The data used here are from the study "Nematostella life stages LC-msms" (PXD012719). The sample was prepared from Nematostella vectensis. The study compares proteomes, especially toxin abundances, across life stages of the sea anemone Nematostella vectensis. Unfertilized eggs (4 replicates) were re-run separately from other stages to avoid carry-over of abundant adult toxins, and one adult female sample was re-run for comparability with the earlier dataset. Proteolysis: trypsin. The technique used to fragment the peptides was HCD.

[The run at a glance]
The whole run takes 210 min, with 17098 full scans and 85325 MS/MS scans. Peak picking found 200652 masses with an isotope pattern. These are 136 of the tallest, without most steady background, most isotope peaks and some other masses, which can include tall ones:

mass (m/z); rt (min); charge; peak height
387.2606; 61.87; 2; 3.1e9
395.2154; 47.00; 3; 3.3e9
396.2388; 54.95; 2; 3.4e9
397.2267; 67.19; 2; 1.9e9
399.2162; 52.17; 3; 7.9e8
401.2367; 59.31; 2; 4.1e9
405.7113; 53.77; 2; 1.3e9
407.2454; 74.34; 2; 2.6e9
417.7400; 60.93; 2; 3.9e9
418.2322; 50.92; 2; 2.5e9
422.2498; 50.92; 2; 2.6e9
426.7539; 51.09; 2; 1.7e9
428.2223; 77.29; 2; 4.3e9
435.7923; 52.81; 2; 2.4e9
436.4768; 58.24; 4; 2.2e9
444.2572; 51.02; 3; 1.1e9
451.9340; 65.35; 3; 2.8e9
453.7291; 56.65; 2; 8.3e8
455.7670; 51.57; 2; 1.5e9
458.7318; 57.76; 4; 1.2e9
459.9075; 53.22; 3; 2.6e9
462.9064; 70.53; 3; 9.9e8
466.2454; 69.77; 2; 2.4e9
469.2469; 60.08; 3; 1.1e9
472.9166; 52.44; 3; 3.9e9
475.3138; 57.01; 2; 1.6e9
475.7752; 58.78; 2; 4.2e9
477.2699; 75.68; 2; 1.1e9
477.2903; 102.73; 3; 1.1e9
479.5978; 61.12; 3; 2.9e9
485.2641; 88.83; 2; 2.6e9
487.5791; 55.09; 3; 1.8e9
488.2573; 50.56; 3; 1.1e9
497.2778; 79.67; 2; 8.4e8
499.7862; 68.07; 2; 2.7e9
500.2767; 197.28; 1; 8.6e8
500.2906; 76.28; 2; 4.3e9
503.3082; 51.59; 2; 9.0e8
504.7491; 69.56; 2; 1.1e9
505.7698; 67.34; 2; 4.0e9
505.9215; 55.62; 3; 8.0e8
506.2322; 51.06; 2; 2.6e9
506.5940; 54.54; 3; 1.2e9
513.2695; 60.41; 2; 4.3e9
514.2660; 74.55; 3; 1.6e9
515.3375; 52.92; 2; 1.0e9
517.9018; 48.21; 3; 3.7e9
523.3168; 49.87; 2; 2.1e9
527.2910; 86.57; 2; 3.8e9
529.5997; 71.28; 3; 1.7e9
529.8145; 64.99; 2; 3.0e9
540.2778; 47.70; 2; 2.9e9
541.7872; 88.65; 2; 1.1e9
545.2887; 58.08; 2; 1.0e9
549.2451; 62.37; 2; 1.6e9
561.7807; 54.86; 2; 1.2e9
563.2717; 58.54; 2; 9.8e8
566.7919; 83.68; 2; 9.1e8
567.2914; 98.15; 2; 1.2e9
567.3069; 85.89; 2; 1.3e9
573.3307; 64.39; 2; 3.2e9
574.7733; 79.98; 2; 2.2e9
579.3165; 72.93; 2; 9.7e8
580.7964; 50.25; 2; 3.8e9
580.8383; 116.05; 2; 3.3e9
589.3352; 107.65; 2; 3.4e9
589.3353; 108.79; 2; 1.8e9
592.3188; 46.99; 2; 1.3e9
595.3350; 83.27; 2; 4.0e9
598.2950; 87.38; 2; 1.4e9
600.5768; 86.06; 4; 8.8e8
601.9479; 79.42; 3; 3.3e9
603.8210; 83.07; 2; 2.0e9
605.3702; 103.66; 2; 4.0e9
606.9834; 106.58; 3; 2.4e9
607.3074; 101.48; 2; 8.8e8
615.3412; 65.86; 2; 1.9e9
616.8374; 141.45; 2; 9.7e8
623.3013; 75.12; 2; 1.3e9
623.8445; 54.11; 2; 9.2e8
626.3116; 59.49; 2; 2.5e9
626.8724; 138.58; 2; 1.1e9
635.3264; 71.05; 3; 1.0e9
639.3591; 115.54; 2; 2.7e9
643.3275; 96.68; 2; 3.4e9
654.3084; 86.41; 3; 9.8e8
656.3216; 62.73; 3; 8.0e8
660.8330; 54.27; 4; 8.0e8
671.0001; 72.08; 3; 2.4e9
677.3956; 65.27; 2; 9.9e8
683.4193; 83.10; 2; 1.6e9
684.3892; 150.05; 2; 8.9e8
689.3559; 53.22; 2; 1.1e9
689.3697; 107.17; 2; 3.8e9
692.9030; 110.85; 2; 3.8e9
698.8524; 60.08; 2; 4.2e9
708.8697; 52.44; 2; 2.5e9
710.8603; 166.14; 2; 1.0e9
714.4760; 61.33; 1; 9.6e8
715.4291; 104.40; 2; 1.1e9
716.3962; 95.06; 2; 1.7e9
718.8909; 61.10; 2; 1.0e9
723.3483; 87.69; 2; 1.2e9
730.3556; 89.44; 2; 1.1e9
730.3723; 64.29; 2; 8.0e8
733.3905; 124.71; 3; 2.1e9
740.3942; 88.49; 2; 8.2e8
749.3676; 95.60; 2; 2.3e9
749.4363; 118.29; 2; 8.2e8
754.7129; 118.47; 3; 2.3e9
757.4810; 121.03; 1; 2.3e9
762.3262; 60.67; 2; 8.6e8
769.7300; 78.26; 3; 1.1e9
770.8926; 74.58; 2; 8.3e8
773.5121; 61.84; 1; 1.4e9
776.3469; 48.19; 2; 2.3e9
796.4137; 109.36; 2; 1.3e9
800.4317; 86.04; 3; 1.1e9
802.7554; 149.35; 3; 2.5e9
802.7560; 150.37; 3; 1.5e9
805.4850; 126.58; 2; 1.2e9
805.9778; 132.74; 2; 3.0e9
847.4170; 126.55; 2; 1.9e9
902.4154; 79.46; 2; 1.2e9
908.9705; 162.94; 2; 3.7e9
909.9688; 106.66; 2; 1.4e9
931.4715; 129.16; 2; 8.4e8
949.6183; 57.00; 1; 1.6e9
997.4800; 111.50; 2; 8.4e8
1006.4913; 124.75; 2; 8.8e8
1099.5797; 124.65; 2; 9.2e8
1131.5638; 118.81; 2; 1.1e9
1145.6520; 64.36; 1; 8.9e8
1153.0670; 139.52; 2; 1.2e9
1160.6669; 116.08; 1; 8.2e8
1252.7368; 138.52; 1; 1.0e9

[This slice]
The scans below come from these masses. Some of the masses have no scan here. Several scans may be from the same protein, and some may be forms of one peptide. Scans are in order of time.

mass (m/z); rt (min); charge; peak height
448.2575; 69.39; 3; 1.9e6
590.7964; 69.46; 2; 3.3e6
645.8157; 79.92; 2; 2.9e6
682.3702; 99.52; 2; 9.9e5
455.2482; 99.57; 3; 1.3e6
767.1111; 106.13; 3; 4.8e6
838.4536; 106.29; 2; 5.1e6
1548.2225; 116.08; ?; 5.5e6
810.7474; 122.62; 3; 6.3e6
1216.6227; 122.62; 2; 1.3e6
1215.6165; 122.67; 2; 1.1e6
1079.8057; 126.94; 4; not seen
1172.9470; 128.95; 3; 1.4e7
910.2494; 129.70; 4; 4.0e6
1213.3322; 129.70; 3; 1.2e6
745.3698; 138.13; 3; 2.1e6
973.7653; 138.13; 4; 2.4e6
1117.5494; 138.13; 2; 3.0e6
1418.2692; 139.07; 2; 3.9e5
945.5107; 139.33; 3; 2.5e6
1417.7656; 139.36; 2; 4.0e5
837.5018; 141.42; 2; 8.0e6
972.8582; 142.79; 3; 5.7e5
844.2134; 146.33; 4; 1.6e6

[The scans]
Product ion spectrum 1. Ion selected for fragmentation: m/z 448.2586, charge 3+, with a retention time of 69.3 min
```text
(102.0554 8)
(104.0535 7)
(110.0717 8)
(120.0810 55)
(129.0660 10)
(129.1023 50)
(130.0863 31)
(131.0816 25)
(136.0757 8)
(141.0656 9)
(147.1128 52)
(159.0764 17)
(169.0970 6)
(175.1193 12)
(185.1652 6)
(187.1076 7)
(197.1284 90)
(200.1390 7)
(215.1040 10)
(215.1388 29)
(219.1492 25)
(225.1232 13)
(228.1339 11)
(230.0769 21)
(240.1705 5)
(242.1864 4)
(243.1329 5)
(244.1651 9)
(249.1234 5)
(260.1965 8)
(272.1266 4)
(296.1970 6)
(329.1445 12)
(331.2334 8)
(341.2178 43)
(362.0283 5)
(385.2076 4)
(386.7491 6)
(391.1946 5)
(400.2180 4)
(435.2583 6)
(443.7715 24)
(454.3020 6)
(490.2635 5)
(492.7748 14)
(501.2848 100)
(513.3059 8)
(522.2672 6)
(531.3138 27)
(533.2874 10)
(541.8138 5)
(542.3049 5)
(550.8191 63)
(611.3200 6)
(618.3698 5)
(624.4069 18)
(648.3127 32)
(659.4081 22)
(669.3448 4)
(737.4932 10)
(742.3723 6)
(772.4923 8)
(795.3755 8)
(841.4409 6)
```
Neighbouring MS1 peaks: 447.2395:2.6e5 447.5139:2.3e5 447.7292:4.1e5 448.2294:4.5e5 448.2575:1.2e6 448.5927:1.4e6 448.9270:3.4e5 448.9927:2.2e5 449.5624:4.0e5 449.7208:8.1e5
Rank 1: ELVDNLKAEAIK
Match confidence: 99%
Ion assignments: 102.06 -> a1 | 129.10 -> y1-H2O | 130.09 -> y1-NH3 | 147.11 -> y1 | 187.11 -> internal-VD-CO | 200.14 -> internal-KA | 215.10 -> internal-VD | 215.14 -> a2 | 225.12 -> b2-H2O | 228.13 -> internal-NL | 230.08 -> internal-DN | 242.19 -> y2-H2O | 243.13 -> b2 | 260.20 -> y2 | 329.14 -> internal-VDN | 331.23 -> y3 | 385.21 -> internal-AEAI | 386.75 -> y7++ | 400.22 -> internal-KAEA | 435.26 -> y8-NH3++ | 443.77 -> y8++ | 492.77 -> y9-NH3++ | 501.28 -> y9++ | 513.31 -> y5-H2O | 531.31 -> y5 | 533.29 -> b10-H2O++ | 541.81 -> y10-H2O++ | 542.30 -> y10-NH3++ | 550.82 -> y10++ | 659.41 -> y6 | 772.49 -> y7

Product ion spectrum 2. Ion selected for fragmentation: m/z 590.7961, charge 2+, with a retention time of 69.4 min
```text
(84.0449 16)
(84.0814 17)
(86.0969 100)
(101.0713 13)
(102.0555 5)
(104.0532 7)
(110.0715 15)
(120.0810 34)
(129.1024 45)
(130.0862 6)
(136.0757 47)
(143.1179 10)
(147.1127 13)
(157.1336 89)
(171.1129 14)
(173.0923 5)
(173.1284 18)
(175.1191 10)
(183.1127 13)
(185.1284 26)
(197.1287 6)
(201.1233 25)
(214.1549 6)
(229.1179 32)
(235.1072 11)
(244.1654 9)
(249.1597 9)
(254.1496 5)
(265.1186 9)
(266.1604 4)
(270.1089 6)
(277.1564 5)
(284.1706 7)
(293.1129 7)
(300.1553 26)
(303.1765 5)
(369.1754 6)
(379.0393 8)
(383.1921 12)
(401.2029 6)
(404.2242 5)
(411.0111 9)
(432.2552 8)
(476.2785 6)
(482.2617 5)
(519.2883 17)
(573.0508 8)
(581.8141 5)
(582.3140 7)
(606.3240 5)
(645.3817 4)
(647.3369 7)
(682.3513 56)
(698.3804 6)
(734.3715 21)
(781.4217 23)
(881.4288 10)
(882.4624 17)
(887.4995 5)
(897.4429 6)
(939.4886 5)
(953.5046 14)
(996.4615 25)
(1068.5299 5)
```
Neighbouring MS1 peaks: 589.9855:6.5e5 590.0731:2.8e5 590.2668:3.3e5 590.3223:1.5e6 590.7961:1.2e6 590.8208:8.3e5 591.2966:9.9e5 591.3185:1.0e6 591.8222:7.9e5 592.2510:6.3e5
Rank 1: AIDFSGNSLEK
Match confidence: 99%
Ion assignments: 84.04 -> immonium E-H2O | 84.08 -> immonium K-NH3 | 86.10 -> immonium L/I | 102.06 -> immonium E | 120.08 -> immonium F | 129.10 -> y1-H2O | 130.09 -> y1-NH3 | 147.11 -> y1 | 157.13 -> a2 | 185.13 -> b2 | 300.16 -> b3 | 647.34 -> y6 | 734.37 -> y7 | 881.43 -> y8 | 996.46 -> y9

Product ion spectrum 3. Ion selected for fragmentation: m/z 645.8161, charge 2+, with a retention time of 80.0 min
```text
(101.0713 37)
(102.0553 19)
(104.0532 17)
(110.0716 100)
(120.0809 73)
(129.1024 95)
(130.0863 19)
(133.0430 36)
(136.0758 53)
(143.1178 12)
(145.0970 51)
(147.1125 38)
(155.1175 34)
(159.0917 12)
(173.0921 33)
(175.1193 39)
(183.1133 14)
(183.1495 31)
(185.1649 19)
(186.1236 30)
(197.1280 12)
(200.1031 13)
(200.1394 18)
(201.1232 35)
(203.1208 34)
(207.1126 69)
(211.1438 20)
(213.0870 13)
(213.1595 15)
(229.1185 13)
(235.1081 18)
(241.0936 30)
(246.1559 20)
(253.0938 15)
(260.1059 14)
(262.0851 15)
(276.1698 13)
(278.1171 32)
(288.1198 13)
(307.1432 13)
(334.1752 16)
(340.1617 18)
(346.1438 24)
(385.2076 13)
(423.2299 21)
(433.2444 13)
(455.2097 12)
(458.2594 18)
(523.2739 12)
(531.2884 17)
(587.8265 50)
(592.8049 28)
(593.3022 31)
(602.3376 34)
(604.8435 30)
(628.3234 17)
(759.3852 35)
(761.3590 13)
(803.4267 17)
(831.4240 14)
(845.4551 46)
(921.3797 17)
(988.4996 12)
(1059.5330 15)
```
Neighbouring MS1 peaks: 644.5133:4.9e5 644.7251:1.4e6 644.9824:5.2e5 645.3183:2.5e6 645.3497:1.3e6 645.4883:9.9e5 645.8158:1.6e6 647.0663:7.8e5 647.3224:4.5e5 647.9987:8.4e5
Rank 1: TKDLPDLETC(+57.02)V
Match confidence: 60%
Ion assignments: 102.06 -> immonium E | 133.04 -> immonium C(cam) | 260.11 -> y2-H2O | 278.12 -> y2 | 458.26 -> b4

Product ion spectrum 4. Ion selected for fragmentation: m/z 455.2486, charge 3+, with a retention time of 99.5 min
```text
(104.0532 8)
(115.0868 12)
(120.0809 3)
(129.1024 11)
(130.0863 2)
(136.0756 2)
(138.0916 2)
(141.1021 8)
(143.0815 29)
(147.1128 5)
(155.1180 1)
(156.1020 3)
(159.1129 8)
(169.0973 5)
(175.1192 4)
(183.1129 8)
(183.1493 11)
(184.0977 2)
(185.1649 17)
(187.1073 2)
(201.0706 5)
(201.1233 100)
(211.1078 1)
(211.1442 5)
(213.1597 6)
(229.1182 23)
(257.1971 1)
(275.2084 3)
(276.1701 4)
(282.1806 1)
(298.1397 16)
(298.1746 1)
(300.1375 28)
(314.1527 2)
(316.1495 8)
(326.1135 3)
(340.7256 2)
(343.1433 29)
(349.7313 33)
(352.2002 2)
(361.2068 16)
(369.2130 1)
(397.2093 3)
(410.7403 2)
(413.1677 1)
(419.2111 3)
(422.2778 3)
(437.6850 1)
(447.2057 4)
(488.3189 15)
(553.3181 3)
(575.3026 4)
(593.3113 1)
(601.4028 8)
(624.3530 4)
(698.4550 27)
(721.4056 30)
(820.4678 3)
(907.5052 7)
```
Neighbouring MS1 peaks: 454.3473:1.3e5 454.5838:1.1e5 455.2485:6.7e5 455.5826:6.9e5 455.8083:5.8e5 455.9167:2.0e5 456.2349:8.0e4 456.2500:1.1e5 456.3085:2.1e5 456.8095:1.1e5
Rank 1: DLDLSVPAMFKK
Match confidence: 99%
Ion assignments: 104.05 -> immonium M | 120.08 -> immonium F | 129.10 -> y1-H2O | 130.09 -> y1-NH3 | 147.11 -> y1 | 201.12 -> a2 | 211.11 -> b2-H2O | 229.12 -> b2 | 257.20 -> y2-H2O | 275.21 -> y2 | 300.14 -> internal-PAM | 316.15 -> a3 | 361.21 -> y6++ | 410.74 -> y7++ | 422.28 -> y3 | 447.21 -> internal-PAMF | 553.32 -> y4 | 575.30 -> internal-PAMFK | 624.35 -> y5 | 721.41 -> y6 | 820.47 -> y7 | 907.51 -> y8

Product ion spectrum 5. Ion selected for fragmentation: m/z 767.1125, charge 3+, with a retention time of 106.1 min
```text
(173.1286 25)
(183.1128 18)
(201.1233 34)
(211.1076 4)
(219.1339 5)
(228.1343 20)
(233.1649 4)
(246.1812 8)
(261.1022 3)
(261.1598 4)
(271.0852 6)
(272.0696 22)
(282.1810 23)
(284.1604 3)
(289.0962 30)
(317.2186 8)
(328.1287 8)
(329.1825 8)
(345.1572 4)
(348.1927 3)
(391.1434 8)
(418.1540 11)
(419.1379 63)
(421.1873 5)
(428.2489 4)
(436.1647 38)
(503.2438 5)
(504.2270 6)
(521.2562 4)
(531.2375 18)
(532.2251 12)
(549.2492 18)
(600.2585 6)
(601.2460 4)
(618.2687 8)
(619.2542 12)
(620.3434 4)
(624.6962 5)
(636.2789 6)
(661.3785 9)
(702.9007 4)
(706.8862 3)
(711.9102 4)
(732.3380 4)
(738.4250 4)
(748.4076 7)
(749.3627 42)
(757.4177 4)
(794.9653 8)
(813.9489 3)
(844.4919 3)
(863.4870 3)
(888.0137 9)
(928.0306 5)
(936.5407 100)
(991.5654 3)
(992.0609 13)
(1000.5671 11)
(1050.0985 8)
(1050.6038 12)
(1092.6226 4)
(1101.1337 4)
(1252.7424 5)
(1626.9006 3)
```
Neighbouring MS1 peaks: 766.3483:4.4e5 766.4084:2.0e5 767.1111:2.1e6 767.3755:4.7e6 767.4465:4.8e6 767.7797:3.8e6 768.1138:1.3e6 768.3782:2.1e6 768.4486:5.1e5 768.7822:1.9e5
Rank 1: VTVQPSVLQVRPYIVC(+57.02)TLVK
Match confidence: 99%
Ion assignments: 173.13 -> a2 | 183.11 -> b2-H2O | 201.12 -> b2 | 246.18 -> y2 | 282.18 -> b3-H2O | 284.16 -> internal-PSV | 329.18 -> internal-TVQ | 428.25 -> b4 | 620.34 -> y5 | 738.43 -> y12++ | 794.97 -> y13++ | 844.49 -> y14++ | 888.01 -> y15++ | 928.03 -> y16-NH3++ | 936.54 -> y16++ | 991.57 -> y17-H2O++ | 992.06 -> y17-NH3++ | 1000.57 -> y17++ | 1050.10 -> y18++ | 1050.60 -> y18++ 13C | 1092.62 -> y9

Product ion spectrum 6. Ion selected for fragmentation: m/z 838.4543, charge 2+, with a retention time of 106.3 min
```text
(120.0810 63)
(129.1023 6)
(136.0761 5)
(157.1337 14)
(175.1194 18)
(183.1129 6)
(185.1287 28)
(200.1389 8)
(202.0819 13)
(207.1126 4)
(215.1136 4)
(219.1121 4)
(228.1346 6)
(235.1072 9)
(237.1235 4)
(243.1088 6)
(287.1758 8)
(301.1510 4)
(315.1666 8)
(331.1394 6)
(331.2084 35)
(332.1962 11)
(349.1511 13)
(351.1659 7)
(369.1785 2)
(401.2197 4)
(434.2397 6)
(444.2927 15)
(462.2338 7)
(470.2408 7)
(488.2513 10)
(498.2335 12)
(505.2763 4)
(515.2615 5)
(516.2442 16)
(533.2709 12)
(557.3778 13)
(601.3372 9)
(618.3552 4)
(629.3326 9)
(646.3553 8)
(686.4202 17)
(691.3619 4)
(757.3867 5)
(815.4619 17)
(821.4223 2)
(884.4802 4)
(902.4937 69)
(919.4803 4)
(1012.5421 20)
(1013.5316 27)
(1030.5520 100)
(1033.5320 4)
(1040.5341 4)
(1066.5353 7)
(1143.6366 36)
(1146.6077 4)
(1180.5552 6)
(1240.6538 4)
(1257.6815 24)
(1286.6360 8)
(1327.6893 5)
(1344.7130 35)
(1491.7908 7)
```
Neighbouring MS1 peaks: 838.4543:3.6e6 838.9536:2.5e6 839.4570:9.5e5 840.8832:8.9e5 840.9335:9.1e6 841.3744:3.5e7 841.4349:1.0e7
Rank 1: LAFSNIQSEELLGVR
Match confidence: 99%
Ion assignments: 120.08 -> immonium F | 157.13 -> a2 | 175.12 -> y1 | 185.13 -> b2 | 200.14 -> internal-NI-CO | 202.08 -> internal-SN | 207.11 -> internal-FS-CO | 219.11 -> internal-AF | 228.13 -> internal-NI | 235.11 -> internal-FS | 315.17 -> internal-SNI | 331.14 -> internal-FSN-H2O | 331.21 -> y3 | 332.20 -> b3 | 349.15 -> internal-FSN | 401.22 -> b4-H2O | 444.29 -> y4 | 462.23 -> internal-FSNI | 505.28 -> a5 | 515.26 -> b5-H2O | 516.24 -> b5-NH3 | 533.27 -> b5 | 557.38 -> y5 | 646.36 -> b6 | 686.42 -> y6 | 757.39 -> b7-NH3 | 815.46 -> y7 | 884.48 -> y8-H2O | 902.49 -> y8 | 1012.54 -> y9-H2O | 1013.53 -> y9-NH3 | 1030.55 -> y9 | 1143.64 -> y10 | 1240.65 -> y11-NH3 | 1257.68 -> y11 | 1327.69 -> b12-H2O | 1344.71 -> y12 | 1491.79 -> y13

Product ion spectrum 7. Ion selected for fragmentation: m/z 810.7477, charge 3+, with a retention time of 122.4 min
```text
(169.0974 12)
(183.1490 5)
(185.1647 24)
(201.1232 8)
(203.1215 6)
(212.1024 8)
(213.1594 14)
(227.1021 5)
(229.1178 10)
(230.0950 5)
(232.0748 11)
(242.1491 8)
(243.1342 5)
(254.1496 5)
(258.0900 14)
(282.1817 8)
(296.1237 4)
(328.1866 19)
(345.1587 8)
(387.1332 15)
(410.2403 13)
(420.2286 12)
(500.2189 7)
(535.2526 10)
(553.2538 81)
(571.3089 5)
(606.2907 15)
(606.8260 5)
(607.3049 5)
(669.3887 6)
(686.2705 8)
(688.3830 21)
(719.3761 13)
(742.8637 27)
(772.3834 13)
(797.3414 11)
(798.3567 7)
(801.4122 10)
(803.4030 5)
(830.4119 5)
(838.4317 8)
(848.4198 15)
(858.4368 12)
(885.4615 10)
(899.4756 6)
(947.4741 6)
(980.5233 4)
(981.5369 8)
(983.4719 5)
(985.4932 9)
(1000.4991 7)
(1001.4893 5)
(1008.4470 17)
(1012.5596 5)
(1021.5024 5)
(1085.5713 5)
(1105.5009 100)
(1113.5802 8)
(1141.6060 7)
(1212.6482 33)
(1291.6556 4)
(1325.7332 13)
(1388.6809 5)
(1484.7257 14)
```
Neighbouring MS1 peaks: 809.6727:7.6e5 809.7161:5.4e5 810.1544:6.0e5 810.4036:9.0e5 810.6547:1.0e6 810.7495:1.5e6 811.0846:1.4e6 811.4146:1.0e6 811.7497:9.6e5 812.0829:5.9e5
Rank 1: VLDLSENKLEAIPC(+57.02)ELADC(+57.02)LK
Match confidence: 99%
Ion assignments: 185.16 -> a2 | 201.12 -> internal-LS | 213.16 -> b2 | 229.12 -> internal-LD | 230.10 -> internal-PC(+57.02)-CO | 243.13 -> internal-LE | 258.09 -> internal-PC(+57.02) | 282.18 -> internal-AIP | 328.19 -> b3 | 387.13 -> internal-PC(+57.02)E | 420.23 -> y3 | 500.22 -> internal-IPC(+57.02)E | 535.25 -> y4 | 553.25 -> y9++ | 571.31 -> b10++ | 606.29 -> y5 | 606.83 -> b11++ | 719.38 -> y6 | 848.42 -> y7 | 899.48 -> b8 | 1008.45 -> y8 | 1012.56 -> b9 | 1105.50 -> y9 | 1141.61 -> b10 | 1212.65 -> b11 | 1325.73 -> b12

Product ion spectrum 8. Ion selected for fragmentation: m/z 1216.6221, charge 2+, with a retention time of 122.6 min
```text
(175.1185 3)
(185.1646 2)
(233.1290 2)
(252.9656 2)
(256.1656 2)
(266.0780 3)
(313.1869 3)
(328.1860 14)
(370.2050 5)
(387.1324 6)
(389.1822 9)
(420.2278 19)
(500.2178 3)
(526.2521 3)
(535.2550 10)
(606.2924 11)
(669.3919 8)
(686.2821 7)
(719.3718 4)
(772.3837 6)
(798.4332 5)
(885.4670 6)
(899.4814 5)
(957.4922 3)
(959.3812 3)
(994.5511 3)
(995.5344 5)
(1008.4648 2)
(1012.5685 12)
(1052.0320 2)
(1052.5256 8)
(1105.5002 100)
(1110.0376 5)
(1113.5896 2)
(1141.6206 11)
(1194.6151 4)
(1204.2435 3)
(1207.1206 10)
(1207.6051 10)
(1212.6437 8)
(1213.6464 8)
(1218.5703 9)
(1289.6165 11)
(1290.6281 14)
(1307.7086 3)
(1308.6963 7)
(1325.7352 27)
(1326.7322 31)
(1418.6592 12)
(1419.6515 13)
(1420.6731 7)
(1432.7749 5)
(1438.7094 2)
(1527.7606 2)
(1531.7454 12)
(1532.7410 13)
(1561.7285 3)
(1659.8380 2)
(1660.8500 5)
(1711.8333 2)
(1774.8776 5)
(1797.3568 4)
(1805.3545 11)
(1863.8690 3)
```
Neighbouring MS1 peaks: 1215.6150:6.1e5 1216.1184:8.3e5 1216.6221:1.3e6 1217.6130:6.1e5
Rank 1: VLDLSENKLEAIPC(+57.02)ELADC(+57.02)LK at M+2
Match confidence: 99%
Ion assignments: 185.16 -> a2 | 328.19 -> b3 | 387.13 -> internal-PC(+57.02)E | 420.23 -> y3 | 500.22 -> internal-IPC(+57.02)E | 535.26 -> y4 | 606.29 -> y5 | 686.28 -> internal-PC(+57.02)ELAD | 719.37 -> y6 | 899.48 -> b8 | 994.55 -> b9-H2O | 995.53 -> b9-NH3 | 1008.46 -> y8 | 1012.57 -> b9 | 1052.03 -> y18++ | 1052.53 -> y18++ 13C | 1105.50 -> y9 | 1141.62 -> b10 | 1194.62 -> b11-H2O | 1207.12 -> p-NH3++ | 1212.64 -> b11 | 1213.65 -> b11 13C | 1218.57 -> y10 | 1289.62 -> y11 | 1290.63 -> y11 13C | 1307.71 -> b12-H2O | 1308.70 -> b12-NH3 | 1325.74 -> b12 | 1326.73 -> b12 13C | 1418.66 -> y12 | 1419.65 -> y12 13C | 1531.75 -> y13 | 1532.74 -> y13 13C | 1659.84 -> y14 | 1660.85 -> y14 13C | 1711.83 -> b15

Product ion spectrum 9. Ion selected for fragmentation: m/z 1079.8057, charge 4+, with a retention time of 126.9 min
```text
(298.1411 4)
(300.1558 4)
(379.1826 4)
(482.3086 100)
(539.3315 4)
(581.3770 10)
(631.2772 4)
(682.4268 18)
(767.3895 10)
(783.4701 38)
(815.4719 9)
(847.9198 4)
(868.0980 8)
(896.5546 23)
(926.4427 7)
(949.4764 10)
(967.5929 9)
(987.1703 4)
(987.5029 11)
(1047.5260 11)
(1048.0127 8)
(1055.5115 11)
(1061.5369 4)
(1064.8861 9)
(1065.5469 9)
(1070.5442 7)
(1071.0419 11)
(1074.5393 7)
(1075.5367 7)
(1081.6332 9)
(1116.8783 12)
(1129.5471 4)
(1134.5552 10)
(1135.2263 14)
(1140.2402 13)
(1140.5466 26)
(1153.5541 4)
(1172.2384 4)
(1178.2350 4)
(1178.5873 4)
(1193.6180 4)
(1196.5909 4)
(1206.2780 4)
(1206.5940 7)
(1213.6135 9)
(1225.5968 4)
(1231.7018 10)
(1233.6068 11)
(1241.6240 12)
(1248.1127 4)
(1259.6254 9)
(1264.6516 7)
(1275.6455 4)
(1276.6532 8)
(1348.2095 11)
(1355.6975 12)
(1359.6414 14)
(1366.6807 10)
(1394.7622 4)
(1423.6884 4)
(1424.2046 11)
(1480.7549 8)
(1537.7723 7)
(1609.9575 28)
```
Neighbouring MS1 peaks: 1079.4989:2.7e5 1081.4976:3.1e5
Rank 1: AIDFSGNSLEKLPAEIGHMEHLQTLN(+0.98)LNC(+57.02)NALTTVPPLR at M+1
Match confidence: 40%
Other possibilities: AIDFSGNSLEKLPAEIGHMEHLQTLNLNC(+57.02)NALTTVPPLR at M+2 [30%]; AIDFSGN(+0.98)SLEKLPAEIGHMEHLQTLNLNC(+57.02)NALTTVPPLR at M+1 [15%]
Ion assignments (first sequence): 298.14 -> internal-PAE | 300.16 -> b3 | 482.31 -> y4 | 581.38 -> y5 | 682.43 -> y6 | 783.47 -> y7 | 896.55 -> y8 | 967.59 -> y9 | 987.50 -> b27+++ | 1061.54 -> b20-H2O++ | 1081.63 -> y10 | 1116.88 -> b30+++ | 1140.55 -> b31+++ | 1178.24 -> b32+++ | 1259.63 -> b23++ | 1275.65 -> b12 | 1276.65 -> b12 13C | 1355.70 -> y12 | 1366.68 -> b25++ | 1424.20 -> b26++ | 1480.75 -> b27++ | 1537.77 -> b28++

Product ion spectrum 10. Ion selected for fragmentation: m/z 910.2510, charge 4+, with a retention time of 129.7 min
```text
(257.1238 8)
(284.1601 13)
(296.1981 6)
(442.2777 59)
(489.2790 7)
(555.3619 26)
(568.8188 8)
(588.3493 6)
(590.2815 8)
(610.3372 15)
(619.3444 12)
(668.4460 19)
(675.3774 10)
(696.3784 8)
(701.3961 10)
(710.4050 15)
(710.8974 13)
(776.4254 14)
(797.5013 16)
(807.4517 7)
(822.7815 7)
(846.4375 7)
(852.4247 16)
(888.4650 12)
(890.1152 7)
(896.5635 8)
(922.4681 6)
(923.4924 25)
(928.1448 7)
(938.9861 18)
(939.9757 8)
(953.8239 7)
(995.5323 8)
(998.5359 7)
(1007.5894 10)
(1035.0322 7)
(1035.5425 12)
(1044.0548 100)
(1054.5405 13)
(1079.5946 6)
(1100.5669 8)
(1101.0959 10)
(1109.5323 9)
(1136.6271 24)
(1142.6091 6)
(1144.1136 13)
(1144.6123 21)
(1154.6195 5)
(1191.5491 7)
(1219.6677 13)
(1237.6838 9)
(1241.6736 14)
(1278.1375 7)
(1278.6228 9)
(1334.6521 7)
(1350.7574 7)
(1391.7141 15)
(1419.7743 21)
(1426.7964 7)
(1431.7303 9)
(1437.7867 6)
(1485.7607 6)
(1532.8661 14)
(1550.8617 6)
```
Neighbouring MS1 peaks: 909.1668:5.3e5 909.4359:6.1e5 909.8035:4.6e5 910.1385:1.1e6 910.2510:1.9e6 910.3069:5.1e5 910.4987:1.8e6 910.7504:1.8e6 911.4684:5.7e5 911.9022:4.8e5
Rank 1: VLATIATHSLETLSLPLTYDAGKSEEVEILPLGR at M+1
Match confidence: 99%
Ion assignments: 442.28 -> y4 | 555.36 -> y5 | 568.82 -> b11++ | 590.28 -> internal-PLTYD | 610.34 -> b12-H2O++ | 619.34 -> b12++ | 668.45 -> y6 | 696.38 -> y19+++ | 710.41 -> b14-H2O++ | 797.50 -> y7 | 888.47 -> y16++ | 896.56 -> y8 | 938.99 -> y17++ | 995.53 -> y18++ | 1007.59 -> b10 | 1035.54 -> y19-NH3++ | 1044.05 -> y19++ | 1136.63 -> b11 | 1144.11 -> y21++ | 1144.61 -> y21++ 13C | 1219.67 -> b12-H2O | 1237.68 -> b12 | 1241.67 -> y11 | 1350.76 -> b13 | 1419.77 -> b14-H2O | 1426.80 -> y13 | 1437.79 -> b14 | 1532.87 -> b15-H2O | 1550.86 -> b15

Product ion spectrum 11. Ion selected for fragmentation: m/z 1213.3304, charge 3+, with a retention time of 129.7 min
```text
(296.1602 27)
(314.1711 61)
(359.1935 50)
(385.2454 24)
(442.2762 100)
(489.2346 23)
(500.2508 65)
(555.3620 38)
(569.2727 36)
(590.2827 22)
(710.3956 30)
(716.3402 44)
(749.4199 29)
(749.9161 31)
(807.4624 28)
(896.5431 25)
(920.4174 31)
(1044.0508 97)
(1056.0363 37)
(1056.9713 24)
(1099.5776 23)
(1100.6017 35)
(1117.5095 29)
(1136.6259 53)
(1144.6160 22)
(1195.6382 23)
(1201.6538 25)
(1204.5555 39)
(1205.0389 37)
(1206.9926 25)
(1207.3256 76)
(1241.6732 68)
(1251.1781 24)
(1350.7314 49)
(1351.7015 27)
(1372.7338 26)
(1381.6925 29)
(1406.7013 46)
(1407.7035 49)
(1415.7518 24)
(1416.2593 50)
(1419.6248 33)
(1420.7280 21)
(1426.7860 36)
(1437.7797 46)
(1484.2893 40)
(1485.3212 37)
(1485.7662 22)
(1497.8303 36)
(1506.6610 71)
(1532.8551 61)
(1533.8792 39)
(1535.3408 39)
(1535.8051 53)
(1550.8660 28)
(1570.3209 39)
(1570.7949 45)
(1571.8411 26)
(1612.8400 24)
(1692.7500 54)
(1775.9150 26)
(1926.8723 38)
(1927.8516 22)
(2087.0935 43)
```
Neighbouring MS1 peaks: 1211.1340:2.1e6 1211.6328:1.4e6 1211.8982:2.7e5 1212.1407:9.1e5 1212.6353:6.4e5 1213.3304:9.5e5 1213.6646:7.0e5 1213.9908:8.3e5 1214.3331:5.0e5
Rank 1: VLATIATHSLETLSLPLTYDAGKSEEVEILPLGR at M+1
Match confidence: 90%
Ion assignments: 385.25 -> b4 | 442.28 -> y4 | 555.36 -> y5 | 590.28 -> internal-PLTYD | 710.40 -> b14-H2O++ | 749.42 -> y14++ | 749.92 -> y14++ 13C | 807.46 -> b8 | 896.54 -> y8 | 1044.05 -> y19++ | 1100.60 -> y20++ | 1136.63 -> b11 | 1206.99 -> p-H2O+++ | 1207.33 -> p-NH3+++ | 1241.67 -> y11 | 1251.18 -> y23++ | 1415.75 -> y26++ | 1416.26 -> y26++ 13C | 1420.73 -> b27++ | 1426.79 -> y13 | 1437.78 -> b14 | 1484.29 -> y27++ | 1497.83 -> y14 | 1532.86 -> b15-H2O | 1550.87 -> b15 | 1570.32 -> y29++ | 1612.84 -> y15 | 1775.92 -> y16 | 2087.09 -> y19

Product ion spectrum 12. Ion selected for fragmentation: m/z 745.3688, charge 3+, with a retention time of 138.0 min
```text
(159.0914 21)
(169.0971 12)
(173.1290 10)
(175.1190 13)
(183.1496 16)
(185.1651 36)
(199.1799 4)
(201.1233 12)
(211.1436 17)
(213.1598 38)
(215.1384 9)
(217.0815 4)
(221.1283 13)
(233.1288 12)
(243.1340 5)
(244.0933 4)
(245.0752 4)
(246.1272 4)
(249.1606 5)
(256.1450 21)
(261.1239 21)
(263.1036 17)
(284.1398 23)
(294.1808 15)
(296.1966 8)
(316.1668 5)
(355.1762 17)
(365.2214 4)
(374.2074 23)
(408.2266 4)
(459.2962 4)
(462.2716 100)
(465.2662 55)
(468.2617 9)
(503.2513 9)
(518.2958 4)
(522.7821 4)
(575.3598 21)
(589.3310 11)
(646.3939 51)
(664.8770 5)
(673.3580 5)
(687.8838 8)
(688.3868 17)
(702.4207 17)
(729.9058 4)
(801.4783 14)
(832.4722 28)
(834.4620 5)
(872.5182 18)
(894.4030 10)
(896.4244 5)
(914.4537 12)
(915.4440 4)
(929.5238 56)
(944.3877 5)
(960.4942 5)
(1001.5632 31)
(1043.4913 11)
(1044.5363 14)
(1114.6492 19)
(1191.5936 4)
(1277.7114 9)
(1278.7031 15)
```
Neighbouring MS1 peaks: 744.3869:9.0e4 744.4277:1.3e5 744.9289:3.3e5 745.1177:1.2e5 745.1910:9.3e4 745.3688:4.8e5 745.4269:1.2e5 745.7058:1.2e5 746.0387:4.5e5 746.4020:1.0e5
Rank 1: LVLTDENEEFDPWALPAFK
Match confidence: 99%
Ion assignments: 159.09 -> immonium W | 169.10 -> internal-PA | 185.17 -> a2 | 213.16 -> b2 | 215.14 -> internal-LT | 217.08 -> internal-TD | 244.09 -> internal-EN | 245.08 -> internal-DE | 256.15 -> internal-PW-CO | 263.10 -> internal-FD | 284.14 -> internal-PW | 294.18 -> y2 | 316.17 -> internal-PAF | 355.18 -> internal-PWA | 365.22 -> y3 | 408.23 -> y7-NH3++ | 462.27 -> y4 | 465.27 -> y8++ | 468.26 -> internal-PWAL | 522.78 -> y9++ | 575.36 -> y5 | 646.39 -> y6 | 832.47 -> y7 | 914.45 -> b8 | 929.52 -> y8 | 1043.49 -> b9
Likely co-fragmented peptide: LPYIEAVIAETLR (2+), giving 175.12 -> y1 | 211.14 -> b2 | 374.21 -> b3 | 518.30 -> y4 | 589.33 -> y5 | 801.48 -> y7 | 872.52 -> y8 | 1001.56 -> y9 | 1114.65 -> y10 | 1277.71 -> y11

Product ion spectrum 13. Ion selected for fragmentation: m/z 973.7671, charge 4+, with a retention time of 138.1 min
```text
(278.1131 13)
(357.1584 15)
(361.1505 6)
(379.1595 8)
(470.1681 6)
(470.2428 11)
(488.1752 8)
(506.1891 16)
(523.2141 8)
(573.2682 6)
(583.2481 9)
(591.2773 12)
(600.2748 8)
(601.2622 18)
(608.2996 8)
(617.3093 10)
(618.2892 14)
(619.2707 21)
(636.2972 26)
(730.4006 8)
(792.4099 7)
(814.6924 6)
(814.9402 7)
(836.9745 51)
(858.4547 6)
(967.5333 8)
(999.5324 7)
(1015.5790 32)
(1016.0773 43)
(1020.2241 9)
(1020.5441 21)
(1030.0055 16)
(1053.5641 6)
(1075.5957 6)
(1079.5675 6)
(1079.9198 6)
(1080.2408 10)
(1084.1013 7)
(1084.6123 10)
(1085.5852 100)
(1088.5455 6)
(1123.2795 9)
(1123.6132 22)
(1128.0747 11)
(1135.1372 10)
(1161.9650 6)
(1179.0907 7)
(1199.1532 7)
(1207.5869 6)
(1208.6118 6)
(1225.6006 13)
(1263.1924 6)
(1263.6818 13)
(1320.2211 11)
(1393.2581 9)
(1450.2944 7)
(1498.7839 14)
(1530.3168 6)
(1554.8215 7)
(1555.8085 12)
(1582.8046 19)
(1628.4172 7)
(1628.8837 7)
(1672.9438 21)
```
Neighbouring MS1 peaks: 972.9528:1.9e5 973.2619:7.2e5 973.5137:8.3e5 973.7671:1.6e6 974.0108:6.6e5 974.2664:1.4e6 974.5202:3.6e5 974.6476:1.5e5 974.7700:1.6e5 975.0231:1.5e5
Rank 1: GSTYNIPVC(+57.02)IFLQETHPFIPPLVYVRPTSTMAIK at M+2
Match confidence: 80%
Other possibilities: GSTYNIPVC(+57.02)IFLQ(+0.98)ETHPFIPPLVYVRPTSTMAIK at M+1 [10%]
Ion assignments (first sequence): 278.11 -> internal-YN | 357.16 -> internal-PVC(+57.02) | 361.15 -> internal-TYN-H2O | 379.16 -> internal-TYN | 470.24 -> internal-IPVC(+57.02) | 506.19 -> b5-NH3 | 523.21 -> b5 | 608.30 -> a6 | 617.31 -> internal-PVC(+57.02)IF | 618.29 -> b6-H2O | 619.27 -> b6-NH3 | 636.30 -> b6 | 836.97 -> y15++ | 1015.58 -> y18++ | 1016.08 -> y18++ 13C | 1075.60 -> y19-NH3++ | 1084.10 -> y19++ | 1084.61 -> y19++ 13C | 1085.59 -> y28+++ | 1123.28 -> y29+++ | 1123.61 -> y29+++ 13C | 1199.15 -> y21++ | 1263.19 -> y22++ | 1393.26 -> y24++ | 1672.94 -> y15

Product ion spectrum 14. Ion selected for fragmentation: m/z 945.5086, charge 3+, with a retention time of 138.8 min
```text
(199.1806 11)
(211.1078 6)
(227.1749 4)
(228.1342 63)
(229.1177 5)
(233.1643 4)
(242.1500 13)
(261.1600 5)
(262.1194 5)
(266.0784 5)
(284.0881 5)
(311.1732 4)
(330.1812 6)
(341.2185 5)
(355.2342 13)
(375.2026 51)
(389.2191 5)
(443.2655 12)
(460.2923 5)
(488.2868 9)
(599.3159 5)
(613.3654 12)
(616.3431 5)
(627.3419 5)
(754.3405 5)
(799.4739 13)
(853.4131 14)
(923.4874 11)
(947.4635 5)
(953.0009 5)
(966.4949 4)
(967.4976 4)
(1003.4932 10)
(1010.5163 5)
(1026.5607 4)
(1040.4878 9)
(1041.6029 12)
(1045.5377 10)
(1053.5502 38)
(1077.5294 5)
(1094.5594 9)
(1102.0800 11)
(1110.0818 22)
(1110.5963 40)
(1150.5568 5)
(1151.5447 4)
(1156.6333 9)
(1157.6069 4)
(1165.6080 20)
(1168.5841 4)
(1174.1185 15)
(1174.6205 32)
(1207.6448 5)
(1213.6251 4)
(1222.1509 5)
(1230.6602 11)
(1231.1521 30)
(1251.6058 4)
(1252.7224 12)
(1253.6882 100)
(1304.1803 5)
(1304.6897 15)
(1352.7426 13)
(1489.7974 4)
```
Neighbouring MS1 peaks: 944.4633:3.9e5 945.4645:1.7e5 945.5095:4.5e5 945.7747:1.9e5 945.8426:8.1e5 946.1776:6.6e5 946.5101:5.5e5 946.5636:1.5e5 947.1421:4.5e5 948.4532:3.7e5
Rank 1: LNFLQISNTSLNHVPDEIGNLINLR
Match confidence: 99%
Ion assignments: 199.18 -> internal-LI-CO | 211.11 -> b2-NH3 | 227.17 -> internal-LI | 228.13 -> b2 | 233.16 -> internal-FL-CO | 242.15 -> internal-LQ | 261.16 -> internal-FL | 262.12 -> internal-NF | 341.22 -> internal-NLI | 355.23 -> internal-LQI | 375.20 -> b3 | 389.22 -> internal-FLQ | 460.29 -> a4 | 488.29 -> b4 | 599.32 -> b5-NH3 | 616.34 -> b5 | 627.34 -> y11++ | 799.47 -> y7 | 953.00 -> y17++ | 1041.60 -> y9 | 1053.55 -> y19++ | 1110.08 -> y20++ | 1156.63 -> y10 | 1165.61 -> y21-NH3++ | 1174.12 -> y21++ | 1174.62 -> y21++ 13C | 1222.15 -> y22-NH3++ | 1230.66 -> y22++ | 1231.15 -> y22++ 13C | 1253.69 -> y11 | 1304.18 -> y23++ | 1304.69 -> y23++ 13C | 1352.74 -> y12 | 1489.80 -> y13

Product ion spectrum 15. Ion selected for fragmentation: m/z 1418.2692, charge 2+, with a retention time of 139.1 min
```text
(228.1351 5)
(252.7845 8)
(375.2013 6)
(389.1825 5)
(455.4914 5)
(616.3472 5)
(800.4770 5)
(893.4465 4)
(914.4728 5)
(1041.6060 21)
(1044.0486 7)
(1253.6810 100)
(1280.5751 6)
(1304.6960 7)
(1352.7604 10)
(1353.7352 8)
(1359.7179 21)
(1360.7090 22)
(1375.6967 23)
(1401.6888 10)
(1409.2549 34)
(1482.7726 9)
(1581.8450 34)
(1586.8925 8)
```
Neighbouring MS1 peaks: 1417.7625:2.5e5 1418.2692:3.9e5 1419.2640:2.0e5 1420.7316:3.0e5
Rank 1: LNFLQISNTSLNHVPDEIGNLINLR at M+1
Match confidence: 90%
Ion assignments: 228.14 -> b2 | 375.20 -> b3 | 616.35 -> b5 | 1041.61 -> y9 | 1253.68 -> y11 | 1352.76 -> y12 | 1409.25 -> p-NH3++ | 1482.77 -> b13 | 1581.85 -> b14

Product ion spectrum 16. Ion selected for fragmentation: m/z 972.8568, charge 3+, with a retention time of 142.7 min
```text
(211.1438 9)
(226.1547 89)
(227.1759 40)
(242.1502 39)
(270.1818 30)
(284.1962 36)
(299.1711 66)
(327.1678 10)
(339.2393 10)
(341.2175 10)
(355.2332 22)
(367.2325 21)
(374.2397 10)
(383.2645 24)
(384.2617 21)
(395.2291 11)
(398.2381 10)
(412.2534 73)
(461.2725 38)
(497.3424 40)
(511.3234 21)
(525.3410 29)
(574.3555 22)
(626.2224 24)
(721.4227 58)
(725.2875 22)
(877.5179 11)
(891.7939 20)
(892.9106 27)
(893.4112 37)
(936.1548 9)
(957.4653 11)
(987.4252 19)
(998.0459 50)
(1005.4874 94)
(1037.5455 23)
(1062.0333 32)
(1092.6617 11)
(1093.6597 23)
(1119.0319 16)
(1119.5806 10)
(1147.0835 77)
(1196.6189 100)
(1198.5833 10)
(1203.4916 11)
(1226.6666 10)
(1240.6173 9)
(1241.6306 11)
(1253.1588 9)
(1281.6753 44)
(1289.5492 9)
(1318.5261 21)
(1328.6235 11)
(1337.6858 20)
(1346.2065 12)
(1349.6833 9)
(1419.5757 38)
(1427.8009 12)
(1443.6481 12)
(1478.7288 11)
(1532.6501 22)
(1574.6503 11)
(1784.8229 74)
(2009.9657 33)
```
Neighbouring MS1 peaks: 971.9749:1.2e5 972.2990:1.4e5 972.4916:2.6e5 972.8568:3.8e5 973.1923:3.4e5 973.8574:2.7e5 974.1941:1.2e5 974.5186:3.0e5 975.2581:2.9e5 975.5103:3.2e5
Rank 1: ILQGIVGILPKPLMDMC(+57.02)C(+57.02)GVFLSNLK
Match confidence: 99%
Ion assignments: 211.14 -> internal-LP | 226.15 -> internal-PK | 227.18 -> b2 | 242.15 -> internal-LQ | 270.18 -> internal-GIV | 284.20 -> internal-GIL | 299.17 -> internal-LQG | 339.24 -> internal-LPK | 355.23 -> b3 | 374.24 -> y3 | 383.26 -> internal-IVGI | 384.26 -> a4 | 395.23 -> b4-NH3 | 398.24 -> internal-QGIV | 412.25 -> b4 | 461.27 -> y4 | 497.34 -> a5 | 525.34 -> b5 | 574.36 -> y5 | 721.42 -> y6 | 877.52 -> y8 | 892.91 -> y15++ | 893.41 -> y15++ 13C | 1005.49 -> y17++ | 1037.55 -> y9 | 1062.03 -> y18++ | 1147.08 -> y20++ | 1196.62 -> y21++ | 1253.16 -> y22++ | 1281.68 -> y23++ | 1328.62 -> y11 | 1443.65 -> y12 | 1784.82 -> y15 | 2009.97 -> y17

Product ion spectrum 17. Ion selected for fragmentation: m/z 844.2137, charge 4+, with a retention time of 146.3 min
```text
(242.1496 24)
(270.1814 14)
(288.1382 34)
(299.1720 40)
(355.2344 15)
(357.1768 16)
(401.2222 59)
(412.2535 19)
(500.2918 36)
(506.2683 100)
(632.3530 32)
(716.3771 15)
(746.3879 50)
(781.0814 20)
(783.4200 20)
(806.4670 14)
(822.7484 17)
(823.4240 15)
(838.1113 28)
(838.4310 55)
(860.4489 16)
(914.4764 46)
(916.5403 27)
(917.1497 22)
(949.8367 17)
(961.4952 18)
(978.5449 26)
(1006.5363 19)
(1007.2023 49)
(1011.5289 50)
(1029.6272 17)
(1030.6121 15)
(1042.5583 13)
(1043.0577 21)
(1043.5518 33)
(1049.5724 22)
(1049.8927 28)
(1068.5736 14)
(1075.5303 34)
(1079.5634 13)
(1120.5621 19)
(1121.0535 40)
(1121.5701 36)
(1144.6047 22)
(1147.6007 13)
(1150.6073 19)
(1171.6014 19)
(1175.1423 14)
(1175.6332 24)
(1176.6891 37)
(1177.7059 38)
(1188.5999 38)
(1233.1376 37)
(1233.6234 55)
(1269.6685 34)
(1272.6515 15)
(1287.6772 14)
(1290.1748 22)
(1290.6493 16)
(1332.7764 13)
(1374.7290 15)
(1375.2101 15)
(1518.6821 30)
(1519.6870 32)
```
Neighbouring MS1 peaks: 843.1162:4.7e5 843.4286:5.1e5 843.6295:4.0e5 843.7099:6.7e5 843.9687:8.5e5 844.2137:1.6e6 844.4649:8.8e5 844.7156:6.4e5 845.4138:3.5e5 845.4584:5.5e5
Rank 1: ILQGIVGILPKPLMDMC(+57.02)C(+57.02)GVFLSNLKDLVK at M+2
Match confidence: 90%
Ion assignments: 355.23 -> b3 | 412.25 -> b4 | 916.54 -> y8 | 949.84 -> y25+++ | 1006.54 -> y27+++ | 1011.53 -> b18-H2O++ | 1029.63 -> y9 | 1120.56 -> y19++ | 1176.69 -> y10 | 1233.14 -> y21++ | 1332.78 -> y12 | 1374.73 -> y24++

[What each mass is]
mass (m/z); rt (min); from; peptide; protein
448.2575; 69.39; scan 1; ELVDNLKAEAIK; Leucine-rich repeat-containing protein 47 (A7RY02)
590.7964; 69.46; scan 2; AIDFSGNSLEK; Leucine-rich repeat-containing protein 47 (A7RY02)
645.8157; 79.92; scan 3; TKDLPDLETC(+57.02)V (uncertain); Uncharacterized protein (A7RG57), if the peptide is right
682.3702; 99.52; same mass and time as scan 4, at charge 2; DLDLSVPAMFKK; Leucine-rich repeat-containing protein 47 (A7RY02)
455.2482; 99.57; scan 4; DLDLSVPAMFKK; Leucine-rich repeat-containing protein 47 (A7RY02)
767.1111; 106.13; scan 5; VTVQPSVLQVRPYIVC(+57.02)TLVK; Leucine-rich repeat-containing protein 47 (A7RY02)
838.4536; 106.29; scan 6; LAFSNIQSEELLGVR; Uncharacterized protein (A7RG57)
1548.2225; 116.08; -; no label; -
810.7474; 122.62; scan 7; VLDLSENKLEAIPC(+57.02)ELADC(+57.02)LK; Leucine-rich repeat-containing protein 47 (A7RY02)
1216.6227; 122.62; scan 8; VLDLSENKLEAIPC(+57.02)ELADC(+57.02)LK at M+2; Leucine-rich repeat-containing protein 47 (A7RY02)
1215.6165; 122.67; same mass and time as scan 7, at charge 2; VLDLSENKLEAIPC(+57.02)ELADC(+57.02)LK; Leucine-rich repeat-containing protein 47 (A7RY02)
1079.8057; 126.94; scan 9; AIDFSGNSLEKLPAEIGHMEHLQTLN(+0.98)LNC(+57.02)NALTTVPPLR at M+1 (uncertain); Leucine-rich repeat-containing protein 47 (A7RY02)
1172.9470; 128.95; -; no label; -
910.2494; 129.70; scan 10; VLATIATHSLETLSLPLTYDAGKSEEVEILPLGR at M+1; Leucine-rich repeat-containing protein 47 (A7RY02)
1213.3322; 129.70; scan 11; VLATIATHSLETLSLPLTYDAGKSEEVEILPLGR at M+1; Leucine-rich repeat-containing protein 47 (A7RY02)
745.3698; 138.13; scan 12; LVLTDENEEFDPWALPAFK; Uncharacterized protein (A7RG57)
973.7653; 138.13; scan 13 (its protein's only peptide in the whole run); GSTYNIPVC(+57.02)IFLQETHPFIPPLVYVRPTSTMAIK at M+2 (uncertain); Tumor susceptibility gene 101 protein (A7SAT5) (rests on one peptide)
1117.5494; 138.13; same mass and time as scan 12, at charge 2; LVLTDENEEFDPWALPAFK; Uncharacterized protein (A7RG57)
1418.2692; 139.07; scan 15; LNFLQISNTSLNHVPDEIGNLINLR at M+1; Leucine-rich repeat-containing protein 47 (A7RY02)
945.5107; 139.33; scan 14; LNFLQISNTSLNHVPDEIGNLINLR; Leucine-rich repeat-containing protein 47 (A7RY02)
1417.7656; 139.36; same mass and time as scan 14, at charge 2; LNFLQISNTSLNHVPDEIGNLINLR; Leucine-rich repeat-containing protein 47 (A7RY02)
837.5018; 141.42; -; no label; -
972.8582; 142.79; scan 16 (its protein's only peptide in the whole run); ILQGIVGILPKPLMDMC(+57.02)C(+57.02)GVFLSNLK; Uncharacterized protein (A7SDE3) (rests on one peptide)
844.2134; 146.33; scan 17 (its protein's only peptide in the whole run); ILQGIVGILPKPLMDMC(+57.02)C(+57.02)GVFLSNLKDLVK at M+2; Uncharacterized protein (A7SDE3) (rests on one peptide)

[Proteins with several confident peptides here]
- Scans 1, 2, 4, 5, 7, 8, 9, 10, 11, 14 and 15: 8 peptides of Leucine-rich repeat-containing protein 47 (NEMVEDRAFT_v1g203816, A7RY02). These scans cover residues 43-67, 91-129, 182-202, 283-314, 331-364 and 372-383 of its 522 residues.
- Scans 6 and 12: 2 peptides of Uncharacterized protein (NEMVEDRAFT_v1g238016, A7RG57). These scans cover residues 6-20 and 41-59 of its 613 residues. Scan 3 may belong here too.
- Scans 16 and 17: 2 peptides of Uncharacterized protein (NEMVEDRAFT_v1g114170, A7SDE3). These scans cover residues 184-213 of its 376 residues.